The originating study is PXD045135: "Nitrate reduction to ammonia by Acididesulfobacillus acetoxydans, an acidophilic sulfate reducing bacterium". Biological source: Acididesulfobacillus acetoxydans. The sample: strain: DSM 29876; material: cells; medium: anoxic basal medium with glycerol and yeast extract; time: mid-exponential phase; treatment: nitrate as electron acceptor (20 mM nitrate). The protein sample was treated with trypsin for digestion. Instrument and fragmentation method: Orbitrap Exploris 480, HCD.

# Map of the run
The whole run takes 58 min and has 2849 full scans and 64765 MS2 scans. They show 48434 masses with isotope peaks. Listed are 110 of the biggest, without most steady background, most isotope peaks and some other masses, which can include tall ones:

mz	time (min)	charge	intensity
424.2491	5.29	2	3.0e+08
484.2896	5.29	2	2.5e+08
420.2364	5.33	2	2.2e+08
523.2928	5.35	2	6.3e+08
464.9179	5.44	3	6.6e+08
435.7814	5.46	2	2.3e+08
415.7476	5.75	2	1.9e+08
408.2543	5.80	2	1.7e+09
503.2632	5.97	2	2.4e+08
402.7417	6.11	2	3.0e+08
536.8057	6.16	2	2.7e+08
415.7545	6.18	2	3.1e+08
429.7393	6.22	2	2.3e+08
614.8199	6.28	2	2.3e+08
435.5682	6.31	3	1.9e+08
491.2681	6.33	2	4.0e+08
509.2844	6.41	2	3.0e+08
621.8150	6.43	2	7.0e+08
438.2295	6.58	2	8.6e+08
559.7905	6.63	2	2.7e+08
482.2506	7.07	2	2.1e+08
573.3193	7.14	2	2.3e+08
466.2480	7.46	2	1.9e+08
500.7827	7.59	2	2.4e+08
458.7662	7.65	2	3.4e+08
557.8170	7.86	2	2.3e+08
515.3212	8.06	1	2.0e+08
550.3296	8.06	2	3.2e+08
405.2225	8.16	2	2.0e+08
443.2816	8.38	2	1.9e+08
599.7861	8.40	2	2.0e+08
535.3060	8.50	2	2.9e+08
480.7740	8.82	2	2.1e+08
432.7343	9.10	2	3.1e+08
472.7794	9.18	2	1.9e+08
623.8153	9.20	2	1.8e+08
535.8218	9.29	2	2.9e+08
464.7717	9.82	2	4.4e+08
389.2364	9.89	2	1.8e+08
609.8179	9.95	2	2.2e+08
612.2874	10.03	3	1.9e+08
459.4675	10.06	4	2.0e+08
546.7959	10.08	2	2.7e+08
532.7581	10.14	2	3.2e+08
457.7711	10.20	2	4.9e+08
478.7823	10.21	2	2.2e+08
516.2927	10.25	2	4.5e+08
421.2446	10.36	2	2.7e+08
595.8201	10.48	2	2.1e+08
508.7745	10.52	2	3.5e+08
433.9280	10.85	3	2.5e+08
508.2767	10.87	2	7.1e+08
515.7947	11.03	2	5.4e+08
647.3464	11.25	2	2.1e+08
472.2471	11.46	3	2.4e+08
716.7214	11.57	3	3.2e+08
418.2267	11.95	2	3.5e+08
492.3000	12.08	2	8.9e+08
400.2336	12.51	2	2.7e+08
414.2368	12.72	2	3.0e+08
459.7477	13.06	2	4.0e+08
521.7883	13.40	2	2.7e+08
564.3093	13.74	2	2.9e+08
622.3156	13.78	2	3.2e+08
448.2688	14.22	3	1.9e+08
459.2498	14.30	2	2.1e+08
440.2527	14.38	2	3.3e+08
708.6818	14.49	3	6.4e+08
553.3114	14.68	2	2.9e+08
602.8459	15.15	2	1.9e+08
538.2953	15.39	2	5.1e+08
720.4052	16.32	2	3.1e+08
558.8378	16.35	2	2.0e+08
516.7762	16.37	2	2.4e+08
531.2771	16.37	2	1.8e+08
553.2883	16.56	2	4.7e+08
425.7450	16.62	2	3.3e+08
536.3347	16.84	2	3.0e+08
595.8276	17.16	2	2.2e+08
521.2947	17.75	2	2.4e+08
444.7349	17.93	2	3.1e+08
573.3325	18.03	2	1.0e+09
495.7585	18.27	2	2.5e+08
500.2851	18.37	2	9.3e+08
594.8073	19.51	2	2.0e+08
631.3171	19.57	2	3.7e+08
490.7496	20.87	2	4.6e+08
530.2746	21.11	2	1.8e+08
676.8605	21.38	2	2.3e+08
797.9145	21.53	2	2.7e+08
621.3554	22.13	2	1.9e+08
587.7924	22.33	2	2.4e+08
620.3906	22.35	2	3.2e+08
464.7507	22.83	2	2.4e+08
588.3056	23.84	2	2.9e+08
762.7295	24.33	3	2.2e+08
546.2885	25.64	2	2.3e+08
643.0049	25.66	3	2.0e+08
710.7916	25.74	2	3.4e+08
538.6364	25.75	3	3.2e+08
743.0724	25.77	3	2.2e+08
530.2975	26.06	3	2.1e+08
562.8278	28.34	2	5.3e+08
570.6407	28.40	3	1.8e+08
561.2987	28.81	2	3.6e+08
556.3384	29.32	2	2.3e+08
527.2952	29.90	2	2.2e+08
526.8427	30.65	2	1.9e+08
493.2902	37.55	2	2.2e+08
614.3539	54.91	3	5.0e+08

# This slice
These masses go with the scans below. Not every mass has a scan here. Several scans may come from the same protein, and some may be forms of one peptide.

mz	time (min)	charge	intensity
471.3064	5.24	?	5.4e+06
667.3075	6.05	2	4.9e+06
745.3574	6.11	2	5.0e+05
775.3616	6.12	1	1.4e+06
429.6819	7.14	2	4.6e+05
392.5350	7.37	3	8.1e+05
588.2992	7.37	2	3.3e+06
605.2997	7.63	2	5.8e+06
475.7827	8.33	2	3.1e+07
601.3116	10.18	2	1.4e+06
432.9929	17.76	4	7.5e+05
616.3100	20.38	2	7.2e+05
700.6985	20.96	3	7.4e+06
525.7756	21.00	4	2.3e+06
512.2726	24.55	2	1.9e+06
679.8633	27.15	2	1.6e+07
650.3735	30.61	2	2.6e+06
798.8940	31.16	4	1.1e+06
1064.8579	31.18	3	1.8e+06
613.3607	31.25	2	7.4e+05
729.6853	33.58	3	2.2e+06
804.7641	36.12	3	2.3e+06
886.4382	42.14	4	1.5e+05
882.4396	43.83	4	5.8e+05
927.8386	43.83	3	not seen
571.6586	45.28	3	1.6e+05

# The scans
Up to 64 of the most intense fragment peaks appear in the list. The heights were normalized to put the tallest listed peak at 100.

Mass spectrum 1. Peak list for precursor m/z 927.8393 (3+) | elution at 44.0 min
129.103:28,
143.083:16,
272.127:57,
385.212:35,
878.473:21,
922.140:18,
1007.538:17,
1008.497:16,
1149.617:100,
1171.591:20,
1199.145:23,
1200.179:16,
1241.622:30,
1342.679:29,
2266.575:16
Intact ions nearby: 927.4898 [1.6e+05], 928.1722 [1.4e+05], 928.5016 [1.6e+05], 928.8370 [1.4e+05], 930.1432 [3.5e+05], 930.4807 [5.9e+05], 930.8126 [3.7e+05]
Peptide call: AAEIVPIKNFLDKTAYETFVNELR
Reliability: high, 90%
Source protein: PTS system mannitol-specific EIICB component (DEACI_0764, A0A8S0XB68)
Identified fragments: 878.473 = y7, 1007.538 = y8, 1241.622 = y10, 1342.679 = y11, 1149.617 = y19^2, 1199.145 = y20^2, 143.083 = b2, 272.127 = b3, 385.212 = b4

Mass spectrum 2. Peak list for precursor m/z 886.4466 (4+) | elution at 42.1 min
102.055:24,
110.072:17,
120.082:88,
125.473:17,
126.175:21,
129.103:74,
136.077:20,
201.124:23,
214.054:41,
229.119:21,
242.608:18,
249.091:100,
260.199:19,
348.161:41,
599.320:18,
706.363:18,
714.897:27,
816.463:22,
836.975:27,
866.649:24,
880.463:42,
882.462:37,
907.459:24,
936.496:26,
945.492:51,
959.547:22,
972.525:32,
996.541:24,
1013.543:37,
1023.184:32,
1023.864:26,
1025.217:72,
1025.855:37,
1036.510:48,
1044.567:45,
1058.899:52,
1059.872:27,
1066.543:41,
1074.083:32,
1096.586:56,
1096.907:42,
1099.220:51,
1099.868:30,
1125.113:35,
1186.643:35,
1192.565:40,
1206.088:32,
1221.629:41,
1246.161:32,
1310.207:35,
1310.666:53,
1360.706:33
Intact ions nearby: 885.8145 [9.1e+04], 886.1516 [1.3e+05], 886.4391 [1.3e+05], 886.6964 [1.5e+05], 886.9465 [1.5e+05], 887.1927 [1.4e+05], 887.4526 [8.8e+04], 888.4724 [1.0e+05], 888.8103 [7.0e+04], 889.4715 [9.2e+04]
Peptide call: TM(ox)VEFNSVEDQFADLEKGKTAAAVEDELAQLK
Reliability: low, 60%
Source protein: PspA/IM30 family (DEACI_2451, A0A8S0WGD1), if the peptide is right
Identified fragments: 260.199 = y2, 945.492 = y8, 1044.567 = y9, 1186.643 = y11, 249.091 = b2, 348.161 = b3, 129.103 = y1-18, 102.055 = Imm-E, 120.082 = Imm-F

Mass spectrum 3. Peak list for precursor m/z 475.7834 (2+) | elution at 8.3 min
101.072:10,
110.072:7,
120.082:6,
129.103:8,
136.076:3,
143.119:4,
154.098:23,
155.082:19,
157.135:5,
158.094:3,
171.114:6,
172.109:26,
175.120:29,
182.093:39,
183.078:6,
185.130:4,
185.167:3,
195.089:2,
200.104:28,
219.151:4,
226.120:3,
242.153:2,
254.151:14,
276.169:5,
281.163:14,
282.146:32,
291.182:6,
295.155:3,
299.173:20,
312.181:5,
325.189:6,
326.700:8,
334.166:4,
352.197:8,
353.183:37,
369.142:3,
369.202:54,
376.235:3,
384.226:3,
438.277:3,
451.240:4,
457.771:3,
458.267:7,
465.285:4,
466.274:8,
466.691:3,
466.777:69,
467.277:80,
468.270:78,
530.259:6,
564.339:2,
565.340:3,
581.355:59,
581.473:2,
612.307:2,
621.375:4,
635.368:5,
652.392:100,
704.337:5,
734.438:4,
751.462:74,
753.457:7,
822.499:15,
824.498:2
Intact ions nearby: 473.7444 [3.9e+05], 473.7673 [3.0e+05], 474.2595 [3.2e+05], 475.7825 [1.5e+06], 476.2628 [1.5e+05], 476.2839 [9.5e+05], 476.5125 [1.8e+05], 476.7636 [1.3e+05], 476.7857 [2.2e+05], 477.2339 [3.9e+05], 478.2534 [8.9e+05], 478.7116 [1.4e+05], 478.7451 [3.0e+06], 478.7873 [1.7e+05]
Peptide call: QAVALVGHR
Reliability: very high, 99%
Source protein: Probable nicotinate-nucleotide pyrophosphorylase [carboxylating] (DEACI_0556, A0A8S0WE80)
Identified fragments: 175.120 = y1, 312.181 = y2, 369.202 = y3, 468.270 = y4, 581.355 = y5, 291.182 = y5^2, 652.392 = y6, 326.700 = y6^2, 751.462 = y7, 376.235 = y7^2, 822.499 = y8, 200.104 = b2, 299.173 = b3, 158.094 = y1-17, 295.155 = y2-17, 451.240 = y4-17, 635.368 = y6-17, 734.438 = y7-17, 182.093 = b2-18, 183.078 = b2-17, 281.163 = b3-18, 282.146 = b3-17, 352.197 = b4-18, 353.183 = b4-17, 465.285 = b5-18, 466.274 = b5-17, 565.340 = b6-17, 621.375 = b7-18, 101.072 = a1, 172.109 = a2, 466.777 = p-18^2, 143.119 = internal AV-28, 157.135 = internal AL-28, 171.114 = internal AV, 185.130 = internal AL, 195.089 = internal GH, 242.153 = internal AVA, 110.072 = Imm-H, 467.277 = p-18^2 M+1

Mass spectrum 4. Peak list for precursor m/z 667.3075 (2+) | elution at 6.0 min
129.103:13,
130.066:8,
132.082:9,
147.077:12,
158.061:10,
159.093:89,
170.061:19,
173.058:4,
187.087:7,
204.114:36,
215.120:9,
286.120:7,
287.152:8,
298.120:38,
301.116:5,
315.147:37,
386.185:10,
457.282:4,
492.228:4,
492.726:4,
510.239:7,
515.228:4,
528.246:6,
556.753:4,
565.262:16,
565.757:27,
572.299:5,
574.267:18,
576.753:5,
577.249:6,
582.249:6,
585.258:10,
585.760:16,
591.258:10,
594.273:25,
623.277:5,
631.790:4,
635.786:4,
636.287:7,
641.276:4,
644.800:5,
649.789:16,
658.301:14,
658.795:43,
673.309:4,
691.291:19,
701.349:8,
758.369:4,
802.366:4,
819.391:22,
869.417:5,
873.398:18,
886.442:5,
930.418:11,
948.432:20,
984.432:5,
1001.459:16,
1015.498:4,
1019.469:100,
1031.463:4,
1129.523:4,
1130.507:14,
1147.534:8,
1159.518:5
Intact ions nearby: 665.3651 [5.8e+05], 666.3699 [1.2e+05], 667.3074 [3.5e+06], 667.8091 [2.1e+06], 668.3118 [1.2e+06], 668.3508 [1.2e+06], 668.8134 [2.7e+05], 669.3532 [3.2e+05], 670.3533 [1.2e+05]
Peptide call: WQAEKKDEGDGA
Reliability: very high, 99%
Source protein: Probable nicotinate-nucleotide pyrophosphorylase [carboxylating] (DEACI_0556, A0A8S0WE80)
Identified fragments: 147.077 = y2, 691.291 = y7, 819.391 = y8, 948.432 = y9, 1019.469 = y10, 510.239 = y10^2, 1147.534 = y11, 574.267 = y11^2, 315.147 = b2, 386.185 = b3, 515.228 = b4, 886.442 = b7, 1015.498 = b8, 594.273 = b10^2, 301.116 = y4-18, 802.366 = y8-17, 930.418 = y9-18, 1001.459 = y10-18, 1129.523 = y11-18, 1130.507 = y11-17, 565.262 = y11-18^2, 565.757 = y11-17^2, 298.120 = b2-17, 869.417 = b7-17, 528.246 = b9-17^2, 585.760 = b10-17^2, 287.152 = a2, 658.301 = p-18^2, 658.795 = p-17^2, 173.058 = internal GD, 457.282 = internal AEKK, 159.093 = Imm-W

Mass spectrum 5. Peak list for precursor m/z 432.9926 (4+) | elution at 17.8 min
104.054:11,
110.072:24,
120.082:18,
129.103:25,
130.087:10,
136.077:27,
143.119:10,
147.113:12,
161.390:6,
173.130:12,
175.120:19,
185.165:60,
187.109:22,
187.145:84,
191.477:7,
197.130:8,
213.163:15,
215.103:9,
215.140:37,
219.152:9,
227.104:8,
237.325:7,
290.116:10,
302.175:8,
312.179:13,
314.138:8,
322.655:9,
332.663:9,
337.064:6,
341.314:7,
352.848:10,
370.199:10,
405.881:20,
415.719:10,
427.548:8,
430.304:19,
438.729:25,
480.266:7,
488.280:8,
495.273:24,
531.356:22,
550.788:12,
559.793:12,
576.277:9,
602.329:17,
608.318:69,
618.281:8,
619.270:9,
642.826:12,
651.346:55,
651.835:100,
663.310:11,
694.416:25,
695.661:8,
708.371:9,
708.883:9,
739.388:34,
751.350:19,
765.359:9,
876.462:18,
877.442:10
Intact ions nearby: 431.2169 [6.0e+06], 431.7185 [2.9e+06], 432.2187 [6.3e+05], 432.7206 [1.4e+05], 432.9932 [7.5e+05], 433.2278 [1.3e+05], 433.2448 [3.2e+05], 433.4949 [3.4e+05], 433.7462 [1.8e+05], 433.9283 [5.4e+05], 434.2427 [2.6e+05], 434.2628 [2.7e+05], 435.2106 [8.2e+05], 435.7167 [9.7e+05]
Peptide call: VITLSPELHHEQIGR
Reliability: very high, 99%
Source protein: Collagenase-like protease (DEACI_0611, A0A8S0Y1U2)
Identified fragments: 175.120 = y1, 602.329 = y5, 739.388 = y6, 370.199 = y6^2, 438.729 = y7^2, 495.273 = y8^2, 559.793 = y9^2, 608.318 = y10^2, 405.881 = y10^3, 651.835 = y11^2, 708.371 = y12^2, 213.163 = b2, 550.788 = y9-18^2, 642.826 = y11-18^2, 185.165 = a2, 187.145 = internal IT-28, 197.130 = internal IT-18, 215.140 = internal IT, 227.104 = internal PE, 302.175 = internal TLS, 314.138 = internal SPE, 110.072 = Imm-H

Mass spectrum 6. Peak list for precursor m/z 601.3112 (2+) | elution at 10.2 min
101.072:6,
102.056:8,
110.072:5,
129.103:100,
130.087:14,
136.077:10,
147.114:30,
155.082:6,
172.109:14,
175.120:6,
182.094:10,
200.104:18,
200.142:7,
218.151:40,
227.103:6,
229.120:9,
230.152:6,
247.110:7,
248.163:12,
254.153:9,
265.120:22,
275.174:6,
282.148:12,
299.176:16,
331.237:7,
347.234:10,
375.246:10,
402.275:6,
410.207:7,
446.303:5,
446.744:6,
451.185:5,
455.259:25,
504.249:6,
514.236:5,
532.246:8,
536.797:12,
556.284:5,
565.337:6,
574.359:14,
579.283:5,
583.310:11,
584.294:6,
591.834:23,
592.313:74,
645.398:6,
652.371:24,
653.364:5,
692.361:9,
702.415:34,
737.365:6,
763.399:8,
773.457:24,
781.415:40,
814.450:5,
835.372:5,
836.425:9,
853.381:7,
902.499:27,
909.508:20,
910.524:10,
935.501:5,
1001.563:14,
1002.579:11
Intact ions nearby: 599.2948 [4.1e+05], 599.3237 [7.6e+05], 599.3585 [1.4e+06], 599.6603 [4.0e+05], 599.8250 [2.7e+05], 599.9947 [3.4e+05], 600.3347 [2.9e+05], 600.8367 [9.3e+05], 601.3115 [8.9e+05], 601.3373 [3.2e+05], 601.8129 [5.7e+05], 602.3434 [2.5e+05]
Peptide call: EYKESYAIAK
Reliability: very high, 99%
Source protein: PRD domain protein (DEACI_2005, A0A8S0VXS4)
Identified fragments: 147.114 = y1, 218.151 = y2, 331.237 = y3, 402.275 = y4, 565.337 = y5, 652.371 = y6, 781.415 = y7, 909.508 = y8, 455.259 = y8^2, 536.797 = y9^2, 129.103 = y1-18, 130.087 = y1-17, 200.142 = y2-18, 763.399 = y7-18, 446.744 = y8-17^2, 532.246 = b4-18, 853.381 = b7-18, 102.056 = a1, 265.120 = a2, 592.313 = p-18^2, 451.185 = internal ESYA, 136.077 = Imm-Y
Likely also present: QAVEAGAGAVVTK/2 at m/z 600.84, with 200.104 = b2, 248.163 = y2, 299.176 = b3, 347.234 = y3, 446.303 = y4, 574.359 = y6, 645.398 = y7, 702.415 = y8, 773.457 = y9, 902.499 = y10, 1001.563 = y11

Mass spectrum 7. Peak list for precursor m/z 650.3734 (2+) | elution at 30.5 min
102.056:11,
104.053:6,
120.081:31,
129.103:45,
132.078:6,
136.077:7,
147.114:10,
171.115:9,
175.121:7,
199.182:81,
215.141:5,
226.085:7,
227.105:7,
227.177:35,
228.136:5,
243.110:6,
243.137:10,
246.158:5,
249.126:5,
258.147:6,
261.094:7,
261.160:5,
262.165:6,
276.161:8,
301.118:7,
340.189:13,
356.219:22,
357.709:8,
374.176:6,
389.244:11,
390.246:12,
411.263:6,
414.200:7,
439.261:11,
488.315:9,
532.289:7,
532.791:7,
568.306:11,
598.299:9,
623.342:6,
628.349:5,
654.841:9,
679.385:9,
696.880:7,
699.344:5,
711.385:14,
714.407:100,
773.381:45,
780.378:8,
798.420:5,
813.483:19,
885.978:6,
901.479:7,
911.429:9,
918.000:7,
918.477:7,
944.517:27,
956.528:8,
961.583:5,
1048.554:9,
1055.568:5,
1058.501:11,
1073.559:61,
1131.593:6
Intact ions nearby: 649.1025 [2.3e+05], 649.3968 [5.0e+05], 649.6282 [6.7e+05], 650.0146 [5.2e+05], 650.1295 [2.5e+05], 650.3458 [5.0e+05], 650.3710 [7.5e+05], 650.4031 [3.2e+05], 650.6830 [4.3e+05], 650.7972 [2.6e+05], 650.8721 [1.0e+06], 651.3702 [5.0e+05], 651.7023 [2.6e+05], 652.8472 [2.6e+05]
Peptide call: LIEMVPELVEK
Reliability: very high, 99%
Source protein: Sporulation protein YtfJ (Spore_YtfJ) (DEACI_1997, A0A8S0WY78)
Identified fragments: 147.114 = y1, 276.161 = y2, 488.315 = y4, 714.407 = y6, 357.709 = y6^2, 813.483 = y7, 944.517 = y8, 1073.559 = y9, 227.177 = b2, 356.219 = b3, 129.103 = y1-18, 258.147 = y2-18, 199.182 = a2, 215.141 = internal IE-28, 227.105 = internal PE, 243.137 = internal IE, 261.094 = internal EM, 340.189 = internal PEL, 374.176 = internal IEM, 102.056 = Imm-E, 104.053 = Imm-M
Likely also present: LGENILLM(ox)FKPETAEAR/3 at m/z 650.01, with 171.115 = b2, 175.121 = y1, 246.158 = y2, 414.200 = b4, 773.381 = y7, 901.479 = y8, 1048.554 = y9

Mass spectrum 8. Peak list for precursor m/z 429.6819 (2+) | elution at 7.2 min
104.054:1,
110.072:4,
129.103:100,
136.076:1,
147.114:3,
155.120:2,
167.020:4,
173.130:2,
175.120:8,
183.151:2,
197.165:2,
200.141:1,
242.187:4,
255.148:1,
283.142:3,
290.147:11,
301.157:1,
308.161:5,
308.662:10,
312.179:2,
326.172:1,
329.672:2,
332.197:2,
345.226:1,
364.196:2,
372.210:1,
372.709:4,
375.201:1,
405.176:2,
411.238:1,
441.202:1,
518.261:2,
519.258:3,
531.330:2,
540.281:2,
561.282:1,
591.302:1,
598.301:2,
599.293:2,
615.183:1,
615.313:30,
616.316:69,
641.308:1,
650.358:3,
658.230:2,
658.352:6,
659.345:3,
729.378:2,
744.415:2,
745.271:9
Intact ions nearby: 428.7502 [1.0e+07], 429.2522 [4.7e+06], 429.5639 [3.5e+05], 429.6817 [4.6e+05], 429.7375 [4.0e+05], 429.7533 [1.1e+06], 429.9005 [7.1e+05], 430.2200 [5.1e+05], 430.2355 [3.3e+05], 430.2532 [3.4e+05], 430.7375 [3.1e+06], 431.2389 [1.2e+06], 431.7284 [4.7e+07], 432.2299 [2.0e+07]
Peptide call: unidentified

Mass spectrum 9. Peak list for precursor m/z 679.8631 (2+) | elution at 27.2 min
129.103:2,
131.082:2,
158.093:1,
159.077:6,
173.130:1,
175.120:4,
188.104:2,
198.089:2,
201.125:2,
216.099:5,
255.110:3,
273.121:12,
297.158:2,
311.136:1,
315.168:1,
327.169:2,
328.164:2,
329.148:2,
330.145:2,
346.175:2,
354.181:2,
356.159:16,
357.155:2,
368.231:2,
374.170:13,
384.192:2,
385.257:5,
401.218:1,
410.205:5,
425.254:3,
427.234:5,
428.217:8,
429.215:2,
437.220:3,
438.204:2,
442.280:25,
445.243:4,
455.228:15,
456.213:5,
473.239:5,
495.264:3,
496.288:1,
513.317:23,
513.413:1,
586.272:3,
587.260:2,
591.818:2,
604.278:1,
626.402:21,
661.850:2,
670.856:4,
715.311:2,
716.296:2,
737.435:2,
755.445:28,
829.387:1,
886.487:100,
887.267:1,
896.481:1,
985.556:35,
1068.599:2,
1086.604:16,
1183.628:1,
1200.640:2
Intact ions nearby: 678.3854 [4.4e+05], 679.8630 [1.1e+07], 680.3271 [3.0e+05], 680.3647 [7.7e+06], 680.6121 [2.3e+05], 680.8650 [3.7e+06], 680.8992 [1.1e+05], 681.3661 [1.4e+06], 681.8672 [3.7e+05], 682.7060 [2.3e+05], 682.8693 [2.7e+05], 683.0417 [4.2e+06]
Peptide call: TGNTVMELAGPLR
Reliability: very high, 99%
Source protein: Probable nicotinate-nucleotide pyrophosphorylase [carboxylating] (DEACI_0556, A0A8S0WE80)
Identified fragments: 175.120 = y1, 385.257 = y3, 442.280 = y4, 513.317 = y5, 626.402 = y6, 755.445 = y7, 886.487 = y8, 985.556 = y9, 1086.604 = y10, 1200.640 = y11, 159.077 = b2, 273.121 = b3, 374.170 = b4, 473.239 = b5, 604.278 = b6, 158.093 = y1-17, 368.231 = y3-17, 425.254 = y4-17, 496.288 = y5-17, 737.435 = y7-18, 1068.599 = y10-18, 1183.628 = y11-17, 591.818 = y11-18^2, 255.110 = b3-18, 356.159 = b4-18, 455.228 = b5-18, 456.213 = b5-17, 586.272 = b6-18, 715.311 = b7-18, 716.296 = b7-17, 829.387 = b8-17, 131.082 = a2, 346.175 = a4, 445.243 = a5, 670.856 = p-18^2, 173.130 = internal TV-28, 188.104 = internal NT-28, 198.089 = internal NT-18, 201.125 = internal TV, 216.099 = internal NT, 297.158 = internal NTV-18, 315.168 = internal NTV

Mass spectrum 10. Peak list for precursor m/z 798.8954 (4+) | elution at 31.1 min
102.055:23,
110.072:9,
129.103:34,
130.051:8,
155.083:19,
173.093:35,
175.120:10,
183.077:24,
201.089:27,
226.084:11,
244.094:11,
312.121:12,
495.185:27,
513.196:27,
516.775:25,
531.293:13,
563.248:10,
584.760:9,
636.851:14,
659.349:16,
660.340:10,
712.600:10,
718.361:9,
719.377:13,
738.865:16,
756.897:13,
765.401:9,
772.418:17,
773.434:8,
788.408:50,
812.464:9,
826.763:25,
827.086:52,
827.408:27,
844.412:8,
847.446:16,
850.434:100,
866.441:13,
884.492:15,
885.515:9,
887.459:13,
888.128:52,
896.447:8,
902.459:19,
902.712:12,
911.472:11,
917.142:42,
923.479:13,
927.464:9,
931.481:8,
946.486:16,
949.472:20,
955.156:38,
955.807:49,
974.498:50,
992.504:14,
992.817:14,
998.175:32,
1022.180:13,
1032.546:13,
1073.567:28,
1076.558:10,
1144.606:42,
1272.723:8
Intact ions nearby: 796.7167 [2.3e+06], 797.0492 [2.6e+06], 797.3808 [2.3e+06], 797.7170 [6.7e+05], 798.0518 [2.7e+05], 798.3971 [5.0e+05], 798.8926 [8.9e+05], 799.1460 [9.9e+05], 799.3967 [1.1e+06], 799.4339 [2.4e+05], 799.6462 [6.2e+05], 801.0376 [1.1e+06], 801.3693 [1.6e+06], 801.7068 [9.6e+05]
Peptide call: EAENSLADYRAQLSDQEKAVSDLQENLR
Reliability: very high, 99%
Source protein: PspA/IM30 family (DEACI_2451, A0A8S0WGD1)
Identified fragments: 175.120 = y1, 531.293 = y4, 659.349 = y5, 887.459 = y7, 974.498 = y8, 1073.567 = y9, 1144.606 = y10, 1272.723 = y11, 636.851 = y11^2, 765.401 = y13^2, 866.441 = y15^2, 788.408 = y20^3, 826.763 = y21^3, 850.434 = y22^3, 888.128 = y23^3, 917.142 = y24^3, 955.156 = y25^3, 998.175 = y26^3, 201.089 = b2, 756.897 = y13-17^2, 183.077 = b2-18, 312.121 = b3-18, 513.196 = b5-18, 102.055 = a1, 173.093 = a2, 226.084 = internal EN-18, 244.094 = internal EN

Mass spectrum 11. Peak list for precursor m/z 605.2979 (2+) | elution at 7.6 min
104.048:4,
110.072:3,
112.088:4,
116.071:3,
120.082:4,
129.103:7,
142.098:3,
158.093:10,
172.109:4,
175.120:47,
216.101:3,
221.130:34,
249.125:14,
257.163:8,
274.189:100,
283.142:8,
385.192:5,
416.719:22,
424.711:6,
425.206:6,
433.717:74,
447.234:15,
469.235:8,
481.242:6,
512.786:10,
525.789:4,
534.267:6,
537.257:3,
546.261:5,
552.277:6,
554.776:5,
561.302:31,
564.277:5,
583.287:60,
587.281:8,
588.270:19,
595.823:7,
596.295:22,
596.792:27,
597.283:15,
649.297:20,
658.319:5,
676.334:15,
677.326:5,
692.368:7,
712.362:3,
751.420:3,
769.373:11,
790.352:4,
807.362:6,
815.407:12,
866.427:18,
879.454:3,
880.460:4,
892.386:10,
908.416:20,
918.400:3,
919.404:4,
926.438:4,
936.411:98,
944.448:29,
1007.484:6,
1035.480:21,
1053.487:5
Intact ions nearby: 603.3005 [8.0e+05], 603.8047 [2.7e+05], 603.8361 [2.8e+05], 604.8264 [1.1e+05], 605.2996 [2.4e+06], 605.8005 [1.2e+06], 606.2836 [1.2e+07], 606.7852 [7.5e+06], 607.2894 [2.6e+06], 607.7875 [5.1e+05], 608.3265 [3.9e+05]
Peptide call: TFERDGTEVR
Reliability: very high, 99%
Source protein: Probable nicotinate-nucleotide pyrophosphorylase [carboxylating] (DEACI_0556, A0A8S0WE80)
Identified fragments: 175.120 = y1, 274.189 = y2, 561.302 = y5, 676.334 = y6, 416.719 = y7^2, 481.242 = y8^2, 554.776 = y9^2, 249.125 = b2, 534.267 = b4, 649.297 = b5, 807.362 = b7, 936.411 = b8, 1035.480 = b9, 158.093 = y1-17, 257.163 = y2-17, 658.319 = y6-18, 815.407 = y7-17, 944.448 = y8-17, 546.261 = y9-17^2, 918.400 = b8-18, 221.130 = a2, 908.416 = a8, 1007.484 = a9, 596.295 = p-18^2, 596.792 = p-17^2, 112.088 = Imm-R-17, 120.082 = Imm-F

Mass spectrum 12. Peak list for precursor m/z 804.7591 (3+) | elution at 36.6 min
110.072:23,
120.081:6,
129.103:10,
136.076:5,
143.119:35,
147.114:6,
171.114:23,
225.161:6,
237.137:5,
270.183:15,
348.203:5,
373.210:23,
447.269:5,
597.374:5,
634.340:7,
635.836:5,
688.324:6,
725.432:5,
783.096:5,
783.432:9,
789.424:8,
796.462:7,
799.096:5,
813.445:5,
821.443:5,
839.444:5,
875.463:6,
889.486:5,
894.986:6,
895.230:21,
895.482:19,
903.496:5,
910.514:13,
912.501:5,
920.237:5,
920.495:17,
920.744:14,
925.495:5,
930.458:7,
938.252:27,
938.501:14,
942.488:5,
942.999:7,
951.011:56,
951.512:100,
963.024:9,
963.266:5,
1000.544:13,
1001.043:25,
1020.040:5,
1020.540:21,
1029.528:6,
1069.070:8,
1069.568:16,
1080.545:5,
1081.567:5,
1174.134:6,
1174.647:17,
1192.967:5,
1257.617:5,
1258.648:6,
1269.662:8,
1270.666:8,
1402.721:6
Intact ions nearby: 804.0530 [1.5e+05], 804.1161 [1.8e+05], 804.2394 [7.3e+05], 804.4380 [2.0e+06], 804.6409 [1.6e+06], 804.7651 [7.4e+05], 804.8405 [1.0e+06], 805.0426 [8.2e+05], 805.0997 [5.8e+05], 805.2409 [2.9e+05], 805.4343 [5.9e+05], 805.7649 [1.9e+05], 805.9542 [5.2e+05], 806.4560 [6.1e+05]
Peptide call: VRDLLQANIMDIVNKAEDPEK with an M+1 precursor
Reliability: very low, 35%
Other possibilities: VRDLLQAN(deam)IMDIVNKAEDPEK (very low, 10%)
Source protein: PspA/IM30 family (DEACI_2451, A0A8S0WGD1), if the peptide is right
Identified fragments (best match): 147.114 = y1, 373.210 = y3, 688.324 = y6, 930.458 = y8, 1029.528 = y9, 597.374 = b5, 725.432 = b6, 796.462 = b7, 910.514 = b8, 1269.662 = b11, 1020.040 = b18^2, 129.103 = y1-18, 120.081 = b2-17^2, 789.424 = b14-18^2, 889.486 = b16-17^2, 1020.540 = b18^2 M+1, 1270.666 = b11 M+1

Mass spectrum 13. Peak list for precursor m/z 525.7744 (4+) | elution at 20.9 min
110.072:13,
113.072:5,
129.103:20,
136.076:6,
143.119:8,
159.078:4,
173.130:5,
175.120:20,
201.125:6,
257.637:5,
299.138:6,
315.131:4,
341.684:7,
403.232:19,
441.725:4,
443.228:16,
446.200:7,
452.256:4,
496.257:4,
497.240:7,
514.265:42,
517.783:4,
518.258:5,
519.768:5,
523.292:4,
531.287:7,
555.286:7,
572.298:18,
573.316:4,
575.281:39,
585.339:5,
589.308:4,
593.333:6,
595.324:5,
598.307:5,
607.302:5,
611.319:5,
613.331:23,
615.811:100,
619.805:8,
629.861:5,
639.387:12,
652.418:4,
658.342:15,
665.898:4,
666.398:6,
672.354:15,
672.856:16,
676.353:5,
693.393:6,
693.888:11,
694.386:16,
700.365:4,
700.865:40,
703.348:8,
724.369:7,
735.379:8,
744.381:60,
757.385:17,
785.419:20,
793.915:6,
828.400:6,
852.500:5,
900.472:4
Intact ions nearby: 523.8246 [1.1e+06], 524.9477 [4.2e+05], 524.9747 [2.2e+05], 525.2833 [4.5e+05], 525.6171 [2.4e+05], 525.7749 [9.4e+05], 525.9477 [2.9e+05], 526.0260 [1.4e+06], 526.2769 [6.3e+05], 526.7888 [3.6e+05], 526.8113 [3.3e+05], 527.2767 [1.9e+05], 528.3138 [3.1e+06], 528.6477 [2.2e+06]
Peptide call: KANEAVSGLSSRDPLGDIDR
Reliability: very high, 99%
Source protein: PspA/IM30 family (DEACI_2451, A0A8S0WGD1)
Identified fragments: 175.120 = y1, 403.232 = y3, 518.258 = y4, 575.281 = y5, 785.419 = y7, 572.298 = y10^2, 615.811 = y11^2, 672.354 = y12^2, 700.865 = y13^2, 744.381 = y14^2, 793.915 = y15^2, 443.228 = b4, 514.265 = b5, 257.637 = b5^2, 613.331 = b6, 700.365 = b7, 757.385 = b8, 658.342 = b13^2, 441.725 = y8-18^2, 519.768 = y9-18^2, 607.302 = y11-17^2, 735.379 = y14-18^2, 496.257 = b5-18, 497.240 = b5-17, 595.324 = b6-18, 341.684 = b7-18^2, 585.339 = a6, 173.130 = internal LS-28, 201.125 = internal LS, 315.131 = internal ANE, 446.200 = internal SSRD, 672.856 = y12^2 M+1

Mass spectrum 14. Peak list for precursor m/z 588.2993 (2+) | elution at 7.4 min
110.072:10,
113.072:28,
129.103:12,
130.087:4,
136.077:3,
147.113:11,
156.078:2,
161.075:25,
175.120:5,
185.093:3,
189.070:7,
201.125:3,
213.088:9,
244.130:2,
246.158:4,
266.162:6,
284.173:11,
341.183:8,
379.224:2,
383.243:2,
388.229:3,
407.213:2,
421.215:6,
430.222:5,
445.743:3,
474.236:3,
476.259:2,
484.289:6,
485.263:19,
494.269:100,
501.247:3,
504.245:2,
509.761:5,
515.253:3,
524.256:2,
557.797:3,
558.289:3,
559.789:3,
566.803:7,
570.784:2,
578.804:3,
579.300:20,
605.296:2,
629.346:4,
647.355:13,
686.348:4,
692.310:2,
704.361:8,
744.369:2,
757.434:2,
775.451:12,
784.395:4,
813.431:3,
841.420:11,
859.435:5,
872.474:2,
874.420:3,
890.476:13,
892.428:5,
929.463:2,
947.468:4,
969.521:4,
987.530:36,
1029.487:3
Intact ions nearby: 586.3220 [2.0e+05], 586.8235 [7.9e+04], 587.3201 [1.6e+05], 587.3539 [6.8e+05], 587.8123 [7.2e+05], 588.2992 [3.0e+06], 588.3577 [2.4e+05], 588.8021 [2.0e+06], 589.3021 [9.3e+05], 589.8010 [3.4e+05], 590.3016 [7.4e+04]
Peptide call: GMPDKYTVHK
Reliability: very high, 99%
Source protein: PRD domain protein (DEACI_2005, A0A8S0VXS4)
Identified fragments: 147.113 = y1, 284.173 = y2, 383.243 = y3, 484.289 = y4, 647.355 = y5, 775.451 = y6, 388.229 = y6^2, 890.476 = y7, 445.743 = y7^2, 987.530 = y8, 494.269 = y8^2, 559.789 = y9^2, 189.070 = b2, 692.310 = b6, 892.428 = b8, 1029.487 = b9, 515.253 = b9^2, 129.103 = y1-18, 130.087 = y1-17, 266.162 = y2-18, 629.346 = y5-18, 757.434 = y6-18, 379.224 = y6-18^2, 872.474 = y7-18, 969.521 = y8-18, 485.263 = y8-18^2, 874.420 = b8-18, 161.075 = a2, 579.300 = p-18^2, 185.093 = internal PD-28, 201.125 = internal TV, 213.088 = internal PD, 244.130 = internal DK, 341.183 = internal PDK, 501.247 = internal YTVH, 504.245 = internal PDKY, 605.296 = internal PDKYT, 704.361 = internal PDKYTV, 110.072 = Imm-H, 136.077 = Imm-Y

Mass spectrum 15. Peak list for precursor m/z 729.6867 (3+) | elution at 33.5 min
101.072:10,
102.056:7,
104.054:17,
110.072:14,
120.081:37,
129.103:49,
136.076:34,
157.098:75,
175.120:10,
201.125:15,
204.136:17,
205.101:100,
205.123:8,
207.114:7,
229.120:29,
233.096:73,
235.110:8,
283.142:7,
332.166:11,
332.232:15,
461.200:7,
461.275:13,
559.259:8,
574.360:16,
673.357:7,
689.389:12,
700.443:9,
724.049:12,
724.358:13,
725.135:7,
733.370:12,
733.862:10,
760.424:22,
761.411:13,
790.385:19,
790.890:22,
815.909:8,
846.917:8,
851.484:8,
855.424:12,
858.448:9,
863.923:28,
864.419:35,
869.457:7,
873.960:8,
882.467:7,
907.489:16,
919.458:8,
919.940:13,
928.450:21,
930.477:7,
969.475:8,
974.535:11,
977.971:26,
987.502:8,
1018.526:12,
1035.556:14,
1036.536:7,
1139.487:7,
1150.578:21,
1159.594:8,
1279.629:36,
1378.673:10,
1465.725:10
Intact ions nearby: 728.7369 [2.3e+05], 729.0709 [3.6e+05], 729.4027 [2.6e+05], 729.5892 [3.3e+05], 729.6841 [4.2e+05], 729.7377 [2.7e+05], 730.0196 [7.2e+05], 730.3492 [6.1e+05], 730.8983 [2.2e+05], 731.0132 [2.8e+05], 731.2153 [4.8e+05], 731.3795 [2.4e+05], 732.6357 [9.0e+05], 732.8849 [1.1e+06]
Peptide call: TMVEFNSVEDQFADLEKGK
Reliability: very high, 99%
Source protein: PspA/IM30 family (DEACI_2451, A0A8S0WGD1)
Identified fragments: 204.136 = y2, 332.232 = y3, 461.275 = y4, 574.360 = y5, 689.389 = y6, 760.424 = y7, 907.489 = y8, 1035.556 = y9, 1150.578 = y10, 1279.629 = y11, 1378.673 = y12, 1465.725 = y13, 733.370 = y13^2, 790.385 = y14^2, 863.923 = y15^2, 928.450 = y16^2, 977.971 = y17^2, 233.096 = b2, 332.166 = b3, 461.200 = b4, 129.103 = y1-18, 1018.526 = y9-17, 724.358 = y13-18^2, 855.424 = y15-17^2, 919.940 = y16-17^2, 969.475 = y17-17^2, 205.101 = a2, 201.125 = internal VE-28, 229.120 = internal VE, 101.072 = Imm-Q, 102.056 = Imm-E, 104.054 = Imm-M, 120.081 = Imm-F, 790.890 = y14^2 M+1, 864.419 = y15^2 M+1

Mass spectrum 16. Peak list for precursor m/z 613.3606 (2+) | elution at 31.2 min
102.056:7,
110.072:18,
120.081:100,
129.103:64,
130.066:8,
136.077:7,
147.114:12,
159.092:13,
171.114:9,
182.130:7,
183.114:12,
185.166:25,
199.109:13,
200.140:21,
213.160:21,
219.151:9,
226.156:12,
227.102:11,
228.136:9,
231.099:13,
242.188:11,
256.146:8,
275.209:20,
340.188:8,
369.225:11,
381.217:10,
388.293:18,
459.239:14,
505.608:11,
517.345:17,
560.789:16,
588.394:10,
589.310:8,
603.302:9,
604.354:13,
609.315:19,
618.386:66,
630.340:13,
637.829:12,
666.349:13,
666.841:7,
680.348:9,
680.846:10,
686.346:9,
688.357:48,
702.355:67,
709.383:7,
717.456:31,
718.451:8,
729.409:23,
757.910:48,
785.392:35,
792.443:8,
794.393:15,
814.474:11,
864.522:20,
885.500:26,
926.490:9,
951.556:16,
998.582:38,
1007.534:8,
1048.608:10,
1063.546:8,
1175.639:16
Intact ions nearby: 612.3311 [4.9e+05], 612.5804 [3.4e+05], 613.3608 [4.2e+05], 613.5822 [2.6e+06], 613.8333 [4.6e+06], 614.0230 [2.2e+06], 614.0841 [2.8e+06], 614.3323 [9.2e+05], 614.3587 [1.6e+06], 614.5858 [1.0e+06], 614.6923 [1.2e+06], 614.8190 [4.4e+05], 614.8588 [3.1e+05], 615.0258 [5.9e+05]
Peptide call: QVLGVVNFPPR
Reliability: very high, 99%
Source protein: Export-related chaperone protein CsaA (DEACI_0857, A0A8S0Y214)
Identified fragments: 369.225 = y3, 630.340 = y5, 729.409 = y6, 885.500 = y8, 998.582 = y9, 228.136 = b2, 381.217 = b4-17, 200.140 = a2, 604.354 = p-18^2, 120.081 = Imm-F
Likely also present: TPKLDELEHGPWPSFVTEIKK/4 at m/z 613.58, with 147.114 = y1, 199.109 = b2, 275.209 = y2, 388.293 = y3, 618.386 = y5, 717.456 = y6, 864.522 = y7, 926.490 = b8, 951.556 = y8, 1048.608 = y9, 1063.546 = b9

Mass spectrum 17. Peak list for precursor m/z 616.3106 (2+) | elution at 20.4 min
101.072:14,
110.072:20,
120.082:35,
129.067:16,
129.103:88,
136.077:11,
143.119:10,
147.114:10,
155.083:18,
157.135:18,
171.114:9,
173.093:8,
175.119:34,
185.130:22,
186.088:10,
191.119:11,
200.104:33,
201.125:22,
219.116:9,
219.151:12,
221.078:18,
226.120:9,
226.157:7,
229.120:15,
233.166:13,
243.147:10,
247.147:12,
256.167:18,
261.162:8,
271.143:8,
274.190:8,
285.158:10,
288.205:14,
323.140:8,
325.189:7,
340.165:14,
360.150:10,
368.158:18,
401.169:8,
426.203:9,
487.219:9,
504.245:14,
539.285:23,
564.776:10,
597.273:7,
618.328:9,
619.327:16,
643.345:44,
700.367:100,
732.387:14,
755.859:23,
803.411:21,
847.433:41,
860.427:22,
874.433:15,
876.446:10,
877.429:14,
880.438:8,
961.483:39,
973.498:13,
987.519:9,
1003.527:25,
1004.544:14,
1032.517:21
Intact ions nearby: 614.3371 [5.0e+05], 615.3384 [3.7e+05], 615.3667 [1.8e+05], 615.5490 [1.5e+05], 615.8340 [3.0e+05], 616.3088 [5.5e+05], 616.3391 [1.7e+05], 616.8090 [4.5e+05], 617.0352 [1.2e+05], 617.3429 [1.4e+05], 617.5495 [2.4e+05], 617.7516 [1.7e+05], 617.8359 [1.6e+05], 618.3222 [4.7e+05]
Peptide call: AGAANFGPEELR
Reliability: very high, 99%
Source protein: Collagenase-like protease (DEACI_0611, A0A8S0Y1U2)
Identified fragments: 175.119 = y1, 288.205 = y2, 643.345 = y5, 700.367 = y6, 847.433 = y7, 961.483 = y8, 1032.517 = y9, 129.067 = b2, 200.104 = b3, 271.143 = b4, 368.158 = b5-17, 101.072 = a2, 243.147 = a4, 120.082 = Imm-F

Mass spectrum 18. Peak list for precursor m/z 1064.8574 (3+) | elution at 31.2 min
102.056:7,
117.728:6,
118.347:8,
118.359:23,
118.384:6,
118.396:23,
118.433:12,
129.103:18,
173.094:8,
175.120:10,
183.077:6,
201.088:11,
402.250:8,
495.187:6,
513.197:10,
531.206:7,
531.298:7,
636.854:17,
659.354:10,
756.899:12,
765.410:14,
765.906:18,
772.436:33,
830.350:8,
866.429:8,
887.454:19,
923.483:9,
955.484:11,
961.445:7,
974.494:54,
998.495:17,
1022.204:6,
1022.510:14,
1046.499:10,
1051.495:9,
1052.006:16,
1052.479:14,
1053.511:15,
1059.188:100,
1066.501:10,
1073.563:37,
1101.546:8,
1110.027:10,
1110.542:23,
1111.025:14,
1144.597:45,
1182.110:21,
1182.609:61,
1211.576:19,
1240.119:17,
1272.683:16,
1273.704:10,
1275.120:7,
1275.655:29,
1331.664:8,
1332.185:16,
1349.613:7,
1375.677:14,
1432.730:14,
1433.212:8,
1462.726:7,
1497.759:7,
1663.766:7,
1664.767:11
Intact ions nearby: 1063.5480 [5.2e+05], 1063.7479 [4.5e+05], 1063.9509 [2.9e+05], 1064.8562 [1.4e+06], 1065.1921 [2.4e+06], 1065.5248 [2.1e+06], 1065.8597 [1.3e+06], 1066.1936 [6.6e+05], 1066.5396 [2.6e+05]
Same neutral mass as scan 10, in a different charge state and at about the same time. The peaks in common include that scan's y5, y7, y8, y9, y10, y11^2, y13^2 and y15^2.
Peptide call: EAENSLADYRAQLSDQEKAVSDLQENLR
Reliability: very high, 99%
Source protein: PspA/IM30 family (DEACI_2451, A0A8S0WGD1)
Identified fragments: 175.120 = y1, 402.250 = y3, 531.298 = y4, 659.354 = y5, 772.436 = y6, 887.454 = y7, 974.494 = y8, 1073.563 = y9, 1144.597 = y10, 1272.683 = y11, 636.854 = y11^2, 765.410 = y13^2, 866.429 = y15^2, 1022.510 = y18^2, 1182.110 = y20^2, 1275.120 = y22^2, 1331.664 = y23^2, 201.088 = b2, 531.206 = b5, 830.350 = b8, 1663.766 = b15, 1110.027 = b20^2, 756.899 = y13-17^2, 183.077 = b2-18, 513.197 = b5-18, 1051.495 = b19-18^2, 102.056 = a1, 173.094 = a2, 1059.188 = p-17^3, 765.906 = y13^2 M+1, 1052.006 = b19-18^2 M+1, 1664.767 = b15 M+1

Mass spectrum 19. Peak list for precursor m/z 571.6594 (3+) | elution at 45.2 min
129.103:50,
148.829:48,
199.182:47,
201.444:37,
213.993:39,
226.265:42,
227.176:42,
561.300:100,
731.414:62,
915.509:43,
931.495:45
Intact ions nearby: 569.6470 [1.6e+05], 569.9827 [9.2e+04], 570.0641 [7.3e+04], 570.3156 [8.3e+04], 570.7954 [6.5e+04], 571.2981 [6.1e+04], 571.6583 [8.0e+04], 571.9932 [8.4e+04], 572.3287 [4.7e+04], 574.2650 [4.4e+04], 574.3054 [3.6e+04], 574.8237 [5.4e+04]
Peptide call: SAVGIGALLAEGIGDTIR
Reliability: low, 60%
Source protein: 4-hydroxy-3-methylbut-2-en-1-yl diphosphate synthase (flavodoxin) (ispG, A0A8S0Y3Y1), if the peptide is right
Identified fragments: 561.300 = y5, 731.414 = y7, 931.495 = y9

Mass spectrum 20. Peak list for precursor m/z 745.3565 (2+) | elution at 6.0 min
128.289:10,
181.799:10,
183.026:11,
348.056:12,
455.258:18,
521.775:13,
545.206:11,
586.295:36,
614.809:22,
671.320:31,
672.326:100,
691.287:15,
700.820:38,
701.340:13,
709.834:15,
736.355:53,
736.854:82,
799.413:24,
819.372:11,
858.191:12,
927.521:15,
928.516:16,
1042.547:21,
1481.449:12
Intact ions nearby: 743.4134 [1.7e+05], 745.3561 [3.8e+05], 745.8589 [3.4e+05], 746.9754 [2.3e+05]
Relative to scan 4, this peptide measures about 156.10 Da heavier. The peaks in common include scan 4's y7 and y8. Shifted by that mass, divided by the ion's charge: that scan's b4 to 671.320 (b5 here), b7 to 1042.547 (b8 here), b10^2 to 672.326 (b11^2 here).
Peptide call: RWQAEKKDEGDGA
Reliability: very high, 99%
Source protein: Probable nicotinate-nucleotide pyrophosphorylase [carboxylating] (DEACI_0556, A0A8S0WE80)
Identified fragments: 691.287 = y7, 819.372 = y8, 671.320 = b5, 799.413 = b6, 927.521 = b7, 1042.547 = b8, 521.775 = b8^2, 586.295 = b9^2, 614.809 = b10^2, 672.326 = b11^2, 700.820 = b12^2, 455.258 = b7-18^2, 736.355 = p-18^2, 736.854 = p-17^2

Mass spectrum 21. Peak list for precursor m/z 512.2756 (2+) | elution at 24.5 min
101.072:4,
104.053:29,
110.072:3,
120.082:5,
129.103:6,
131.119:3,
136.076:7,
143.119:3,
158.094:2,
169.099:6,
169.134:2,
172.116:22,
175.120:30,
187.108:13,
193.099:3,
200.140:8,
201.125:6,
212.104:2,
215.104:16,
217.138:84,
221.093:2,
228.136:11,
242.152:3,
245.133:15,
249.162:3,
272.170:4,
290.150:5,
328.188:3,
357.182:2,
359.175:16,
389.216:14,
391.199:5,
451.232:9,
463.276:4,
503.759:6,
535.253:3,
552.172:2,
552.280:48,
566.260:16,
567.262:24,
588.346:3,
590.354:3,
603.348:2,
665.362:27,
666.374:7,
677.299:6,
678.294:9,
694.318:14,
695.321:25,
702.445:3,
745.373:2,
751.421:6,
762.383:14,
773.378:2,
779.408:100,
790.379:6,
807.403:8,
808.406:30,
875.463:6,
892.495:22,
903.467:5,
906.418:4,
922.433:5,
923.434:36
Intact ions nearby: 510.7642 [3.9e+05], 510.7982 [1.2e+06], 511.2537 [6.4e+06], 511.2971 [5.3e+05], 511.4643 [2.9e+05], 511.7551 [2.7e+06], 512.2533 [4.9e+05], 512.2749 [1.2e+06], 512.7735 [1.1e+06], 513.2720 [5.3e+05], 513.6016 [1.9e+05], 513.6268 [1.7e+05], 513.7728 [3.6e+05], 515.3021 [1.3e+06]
Peptide call: MLNLYVDR
Reliability: high, 90%
Source protein: PspA/IM30 family (DEACI_2451, A0A8S0WGD1)
Identified fragments: 175.120 = y1, 290.150 = y2, 389.216 = y3, 552.280 = y4, 665.362 = y5, 779.408 = y6, 892.495 = y7, 245.133 = b2, 359.175 = b3, 158.094 = y1-17, 535.253 = y4-17, 762.383 = y6-17, 875.463 = y7-17, 217.138 = a2, 503.759 = p-17^2, 200.140 = internal LN-28, 228.136 = internal LN, 391.199 = internal NLY, 104.053 = Imm-M, 136.076 = Imm-Y
Likely also present: VDLQDFER/2 at m/z 511.25, with 215.104 = b2, 328.188 = b3, 451.232 = y3, 566.260 = y4, 694.318 = y5, 807.403 = y6, 922.433 = y7

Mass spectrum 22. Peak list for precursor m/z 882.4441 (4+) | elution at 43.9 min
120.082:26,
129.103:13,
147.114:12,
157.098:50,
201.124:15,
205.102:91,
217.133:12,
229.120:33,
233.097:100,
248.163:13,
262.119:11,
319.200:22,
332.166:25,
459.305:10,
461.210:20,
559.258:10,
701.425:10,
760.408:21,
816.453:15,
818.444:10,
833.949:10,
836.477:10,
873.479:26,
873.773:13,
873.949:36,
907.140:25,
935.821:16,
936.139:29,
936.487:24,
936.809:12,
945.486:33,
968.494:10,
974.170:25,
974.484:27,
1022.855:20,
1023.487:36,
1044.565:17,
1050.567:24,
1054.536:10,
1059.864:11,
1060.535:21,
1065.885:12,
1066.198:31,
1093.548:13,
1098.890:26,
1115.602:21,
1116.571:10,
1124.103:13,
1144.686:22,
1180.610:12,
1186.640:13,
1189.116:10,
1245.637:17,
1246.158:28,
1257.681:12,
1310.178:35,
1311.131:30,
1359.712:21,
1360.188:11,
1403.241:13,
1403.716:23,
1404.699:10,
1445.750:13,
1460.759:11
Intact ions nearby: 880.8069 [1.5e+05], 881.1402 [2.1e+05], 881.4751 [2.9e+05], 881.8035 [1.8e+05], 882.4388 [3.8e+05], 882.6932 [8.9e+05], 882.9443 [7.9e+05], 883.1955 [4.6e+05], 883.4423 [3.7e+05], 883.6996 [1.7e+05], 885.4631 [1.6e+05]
Relative to scan 15, the neutral mass is about 1339.71 Da heavier. Shared peaks include that scan's b2, b3 and b4.
Peptide call: TMVEFNSVEDQFADLEKGKTAAAVEDELAQLK
Reliability: very high, 99%
Source protein: PspA/IM30 family (DEACI_2451, A0A8S0WGD1)
Identified fragments: 147.114 = y1, 701.425 = y6, 816.453 = y7, 945.486 = y8, 1044.565 = y9, 1115.602 = y10, 1186.640 = y11, 1257.681 = y12, 836.477 = y16^2, 1050.567 = y20^2, 1124.103 = y21^2, 1245.637 = y23^2, 1310.178 = y24^2, 873.773 = y24^3, 1359.712 = y25^2, 935.821 = y26^3, 1022.855 = y28^3, 1098.890 = y30^3, 233.097 = b2, 332.166 = b3, 461.210 = b4, 1023.487 = b28^3, 129.103 = y1-18, 205.102 = a2, 201.124 = internal VE-28, 229.120 = internal VE, 262.119 = internal FN, 120.082 = Imm-F

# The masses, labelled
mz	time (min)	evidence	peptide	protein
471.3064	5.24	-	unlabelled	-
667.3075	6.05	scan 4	WQAEKKDEGDGA	Probable nicotinate-nucleotide pyrophosphorylase [carboxylating] (A0A8S0WE80)
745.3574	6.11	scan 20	RWQAEKKDEGDGA	Probable nicotinate-nucleotide pyrophosphorylase [carboxylating] (A0A8S0WE80)
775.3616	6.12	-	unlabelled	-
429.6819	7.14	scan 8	unlabelled	-
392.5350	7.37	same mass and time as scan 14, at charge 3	GMPDKYTVHK	PRD domain protein (A0A8S0VXS4)
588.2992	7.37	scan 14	GMPDKYTVHK	PRD domain protein (A0A8S0VXS4)
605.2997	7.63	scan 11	TFERDGTEVR	Probable nicotinate-nucleotide pyrophosphorylase [carboxylating] (A0A8S0WE80)
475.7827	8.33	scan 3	QAVALVGHR	Probable nicotinate-nucleotide pyrophosphorylase [carboxylating] (A0A8S0WE80)
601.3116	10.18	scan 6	EYKESYAIAK	PRD domain protein (A0A8S0VXS4)
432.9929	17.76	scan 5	VITLSPELHHEQIGR	Collagenase-like protease (A0A8S0Y1U2)
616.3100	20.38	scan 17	AGAANFGPEELR	Collagenase-like protease (A0A8S0Y1U2)
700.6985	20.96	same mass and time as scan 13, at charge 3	KANEAVSGLSSRDPLGDIDR	PspA/IM30 family (A0A8S0WGD1)
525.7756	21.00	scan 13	KANEAVSGLSSRDPLGDIDR	PspA/IM30 family (A0A8S0WGD1)
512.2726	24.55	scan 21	MLNLYVDR	PspA/IM30 family (A0A8S0WGD1)
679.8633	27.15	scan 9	TGNTVMELAGPLR	Probable nicotinate-nucleotide pyrophosphorylase [carboxylating] (A0A8S0WE80)
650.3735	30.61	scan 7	LIEMVPELVEK	Sporulation protein YtfJ (Spore_YtfJ) (A0A8S0WY78)
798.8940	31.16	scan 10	EAENSLADYRAQLSDQEKAVSDLQENLR	PspA/IM30 family (A0A8S0WGD1)
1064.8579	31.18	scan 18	EAENSLADYRAQLSDQEKAVSDLQENLR	PspA/IM30 family (A0A8S0WGD1)
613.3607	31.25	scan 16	QVLGVVNFPPR	Export-related chaperone protein CsaA (A0A8S0Y214)
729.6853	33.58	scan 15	TMVEFNSVEDQFADLEKGK	PspA/IM30 family (A0A8S0WGD1)
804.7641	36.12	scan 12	VRDLLQANIMDIVNKAEDPEK with an M+1 precursor (only a guess)	PspA/IM30 family (A0A8S0WGD1), if the peptide is right
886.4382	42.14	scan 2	TM(ox)VEFNSVEDQFADLEKGKTAAAVEDELAQLK (uncertain)	PspA/IM30 family (A0A8S0WGD1), if the peptide is right
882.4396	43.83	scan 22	TMVEFNSVEDQFADLEKGKTAAAVEDELAQLK	PspA/IM30 family (A0A8S0WGD1)
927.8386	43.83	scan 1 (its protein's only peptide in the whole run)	AAEIVPIKNFLDKTAYETFVNELR	PTS system mannitol-specific EIICB component (A0A8S0XB68) (rests on one peptide)
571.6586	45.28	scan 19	SAVGIGALLAEGIGDTIR (uncertain)	ispG, if the peptide is right

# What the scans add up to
- Scans 3, 4, 9, 11 and 20: 5 peptides of Probable nicotinate-nucleotide pyrophosphorylase [carboxylating] (DEACI_0556, A0A8S0WE80). These scans cover residues 68-90, 224-232 and 285-297 of its 297 residues.
- Scans 5 and 17: 2 peptides of Collagenase-like protease (DEACI_0611, A0A8S0Y1U2). These scans cover residues 61-72 and 707-721 of its 873 residues.
- Scans 6 and 14: 2 peptides of PRD domain protein (DEACI_2005, A0A8S0VXS4). These scans cover residues 2-11 and 237-246 of its 285 residues.
- Scans 10, 13, 15, 18, 21 and 22: 5 peptides of PspA/IM30 family (DEACI_2451, A0A8S0WGD1). These scans cover residues 42-49, 110-137, 165-184 and 201-232 of its 239 residues. Scans 2 and 12 may belong here too.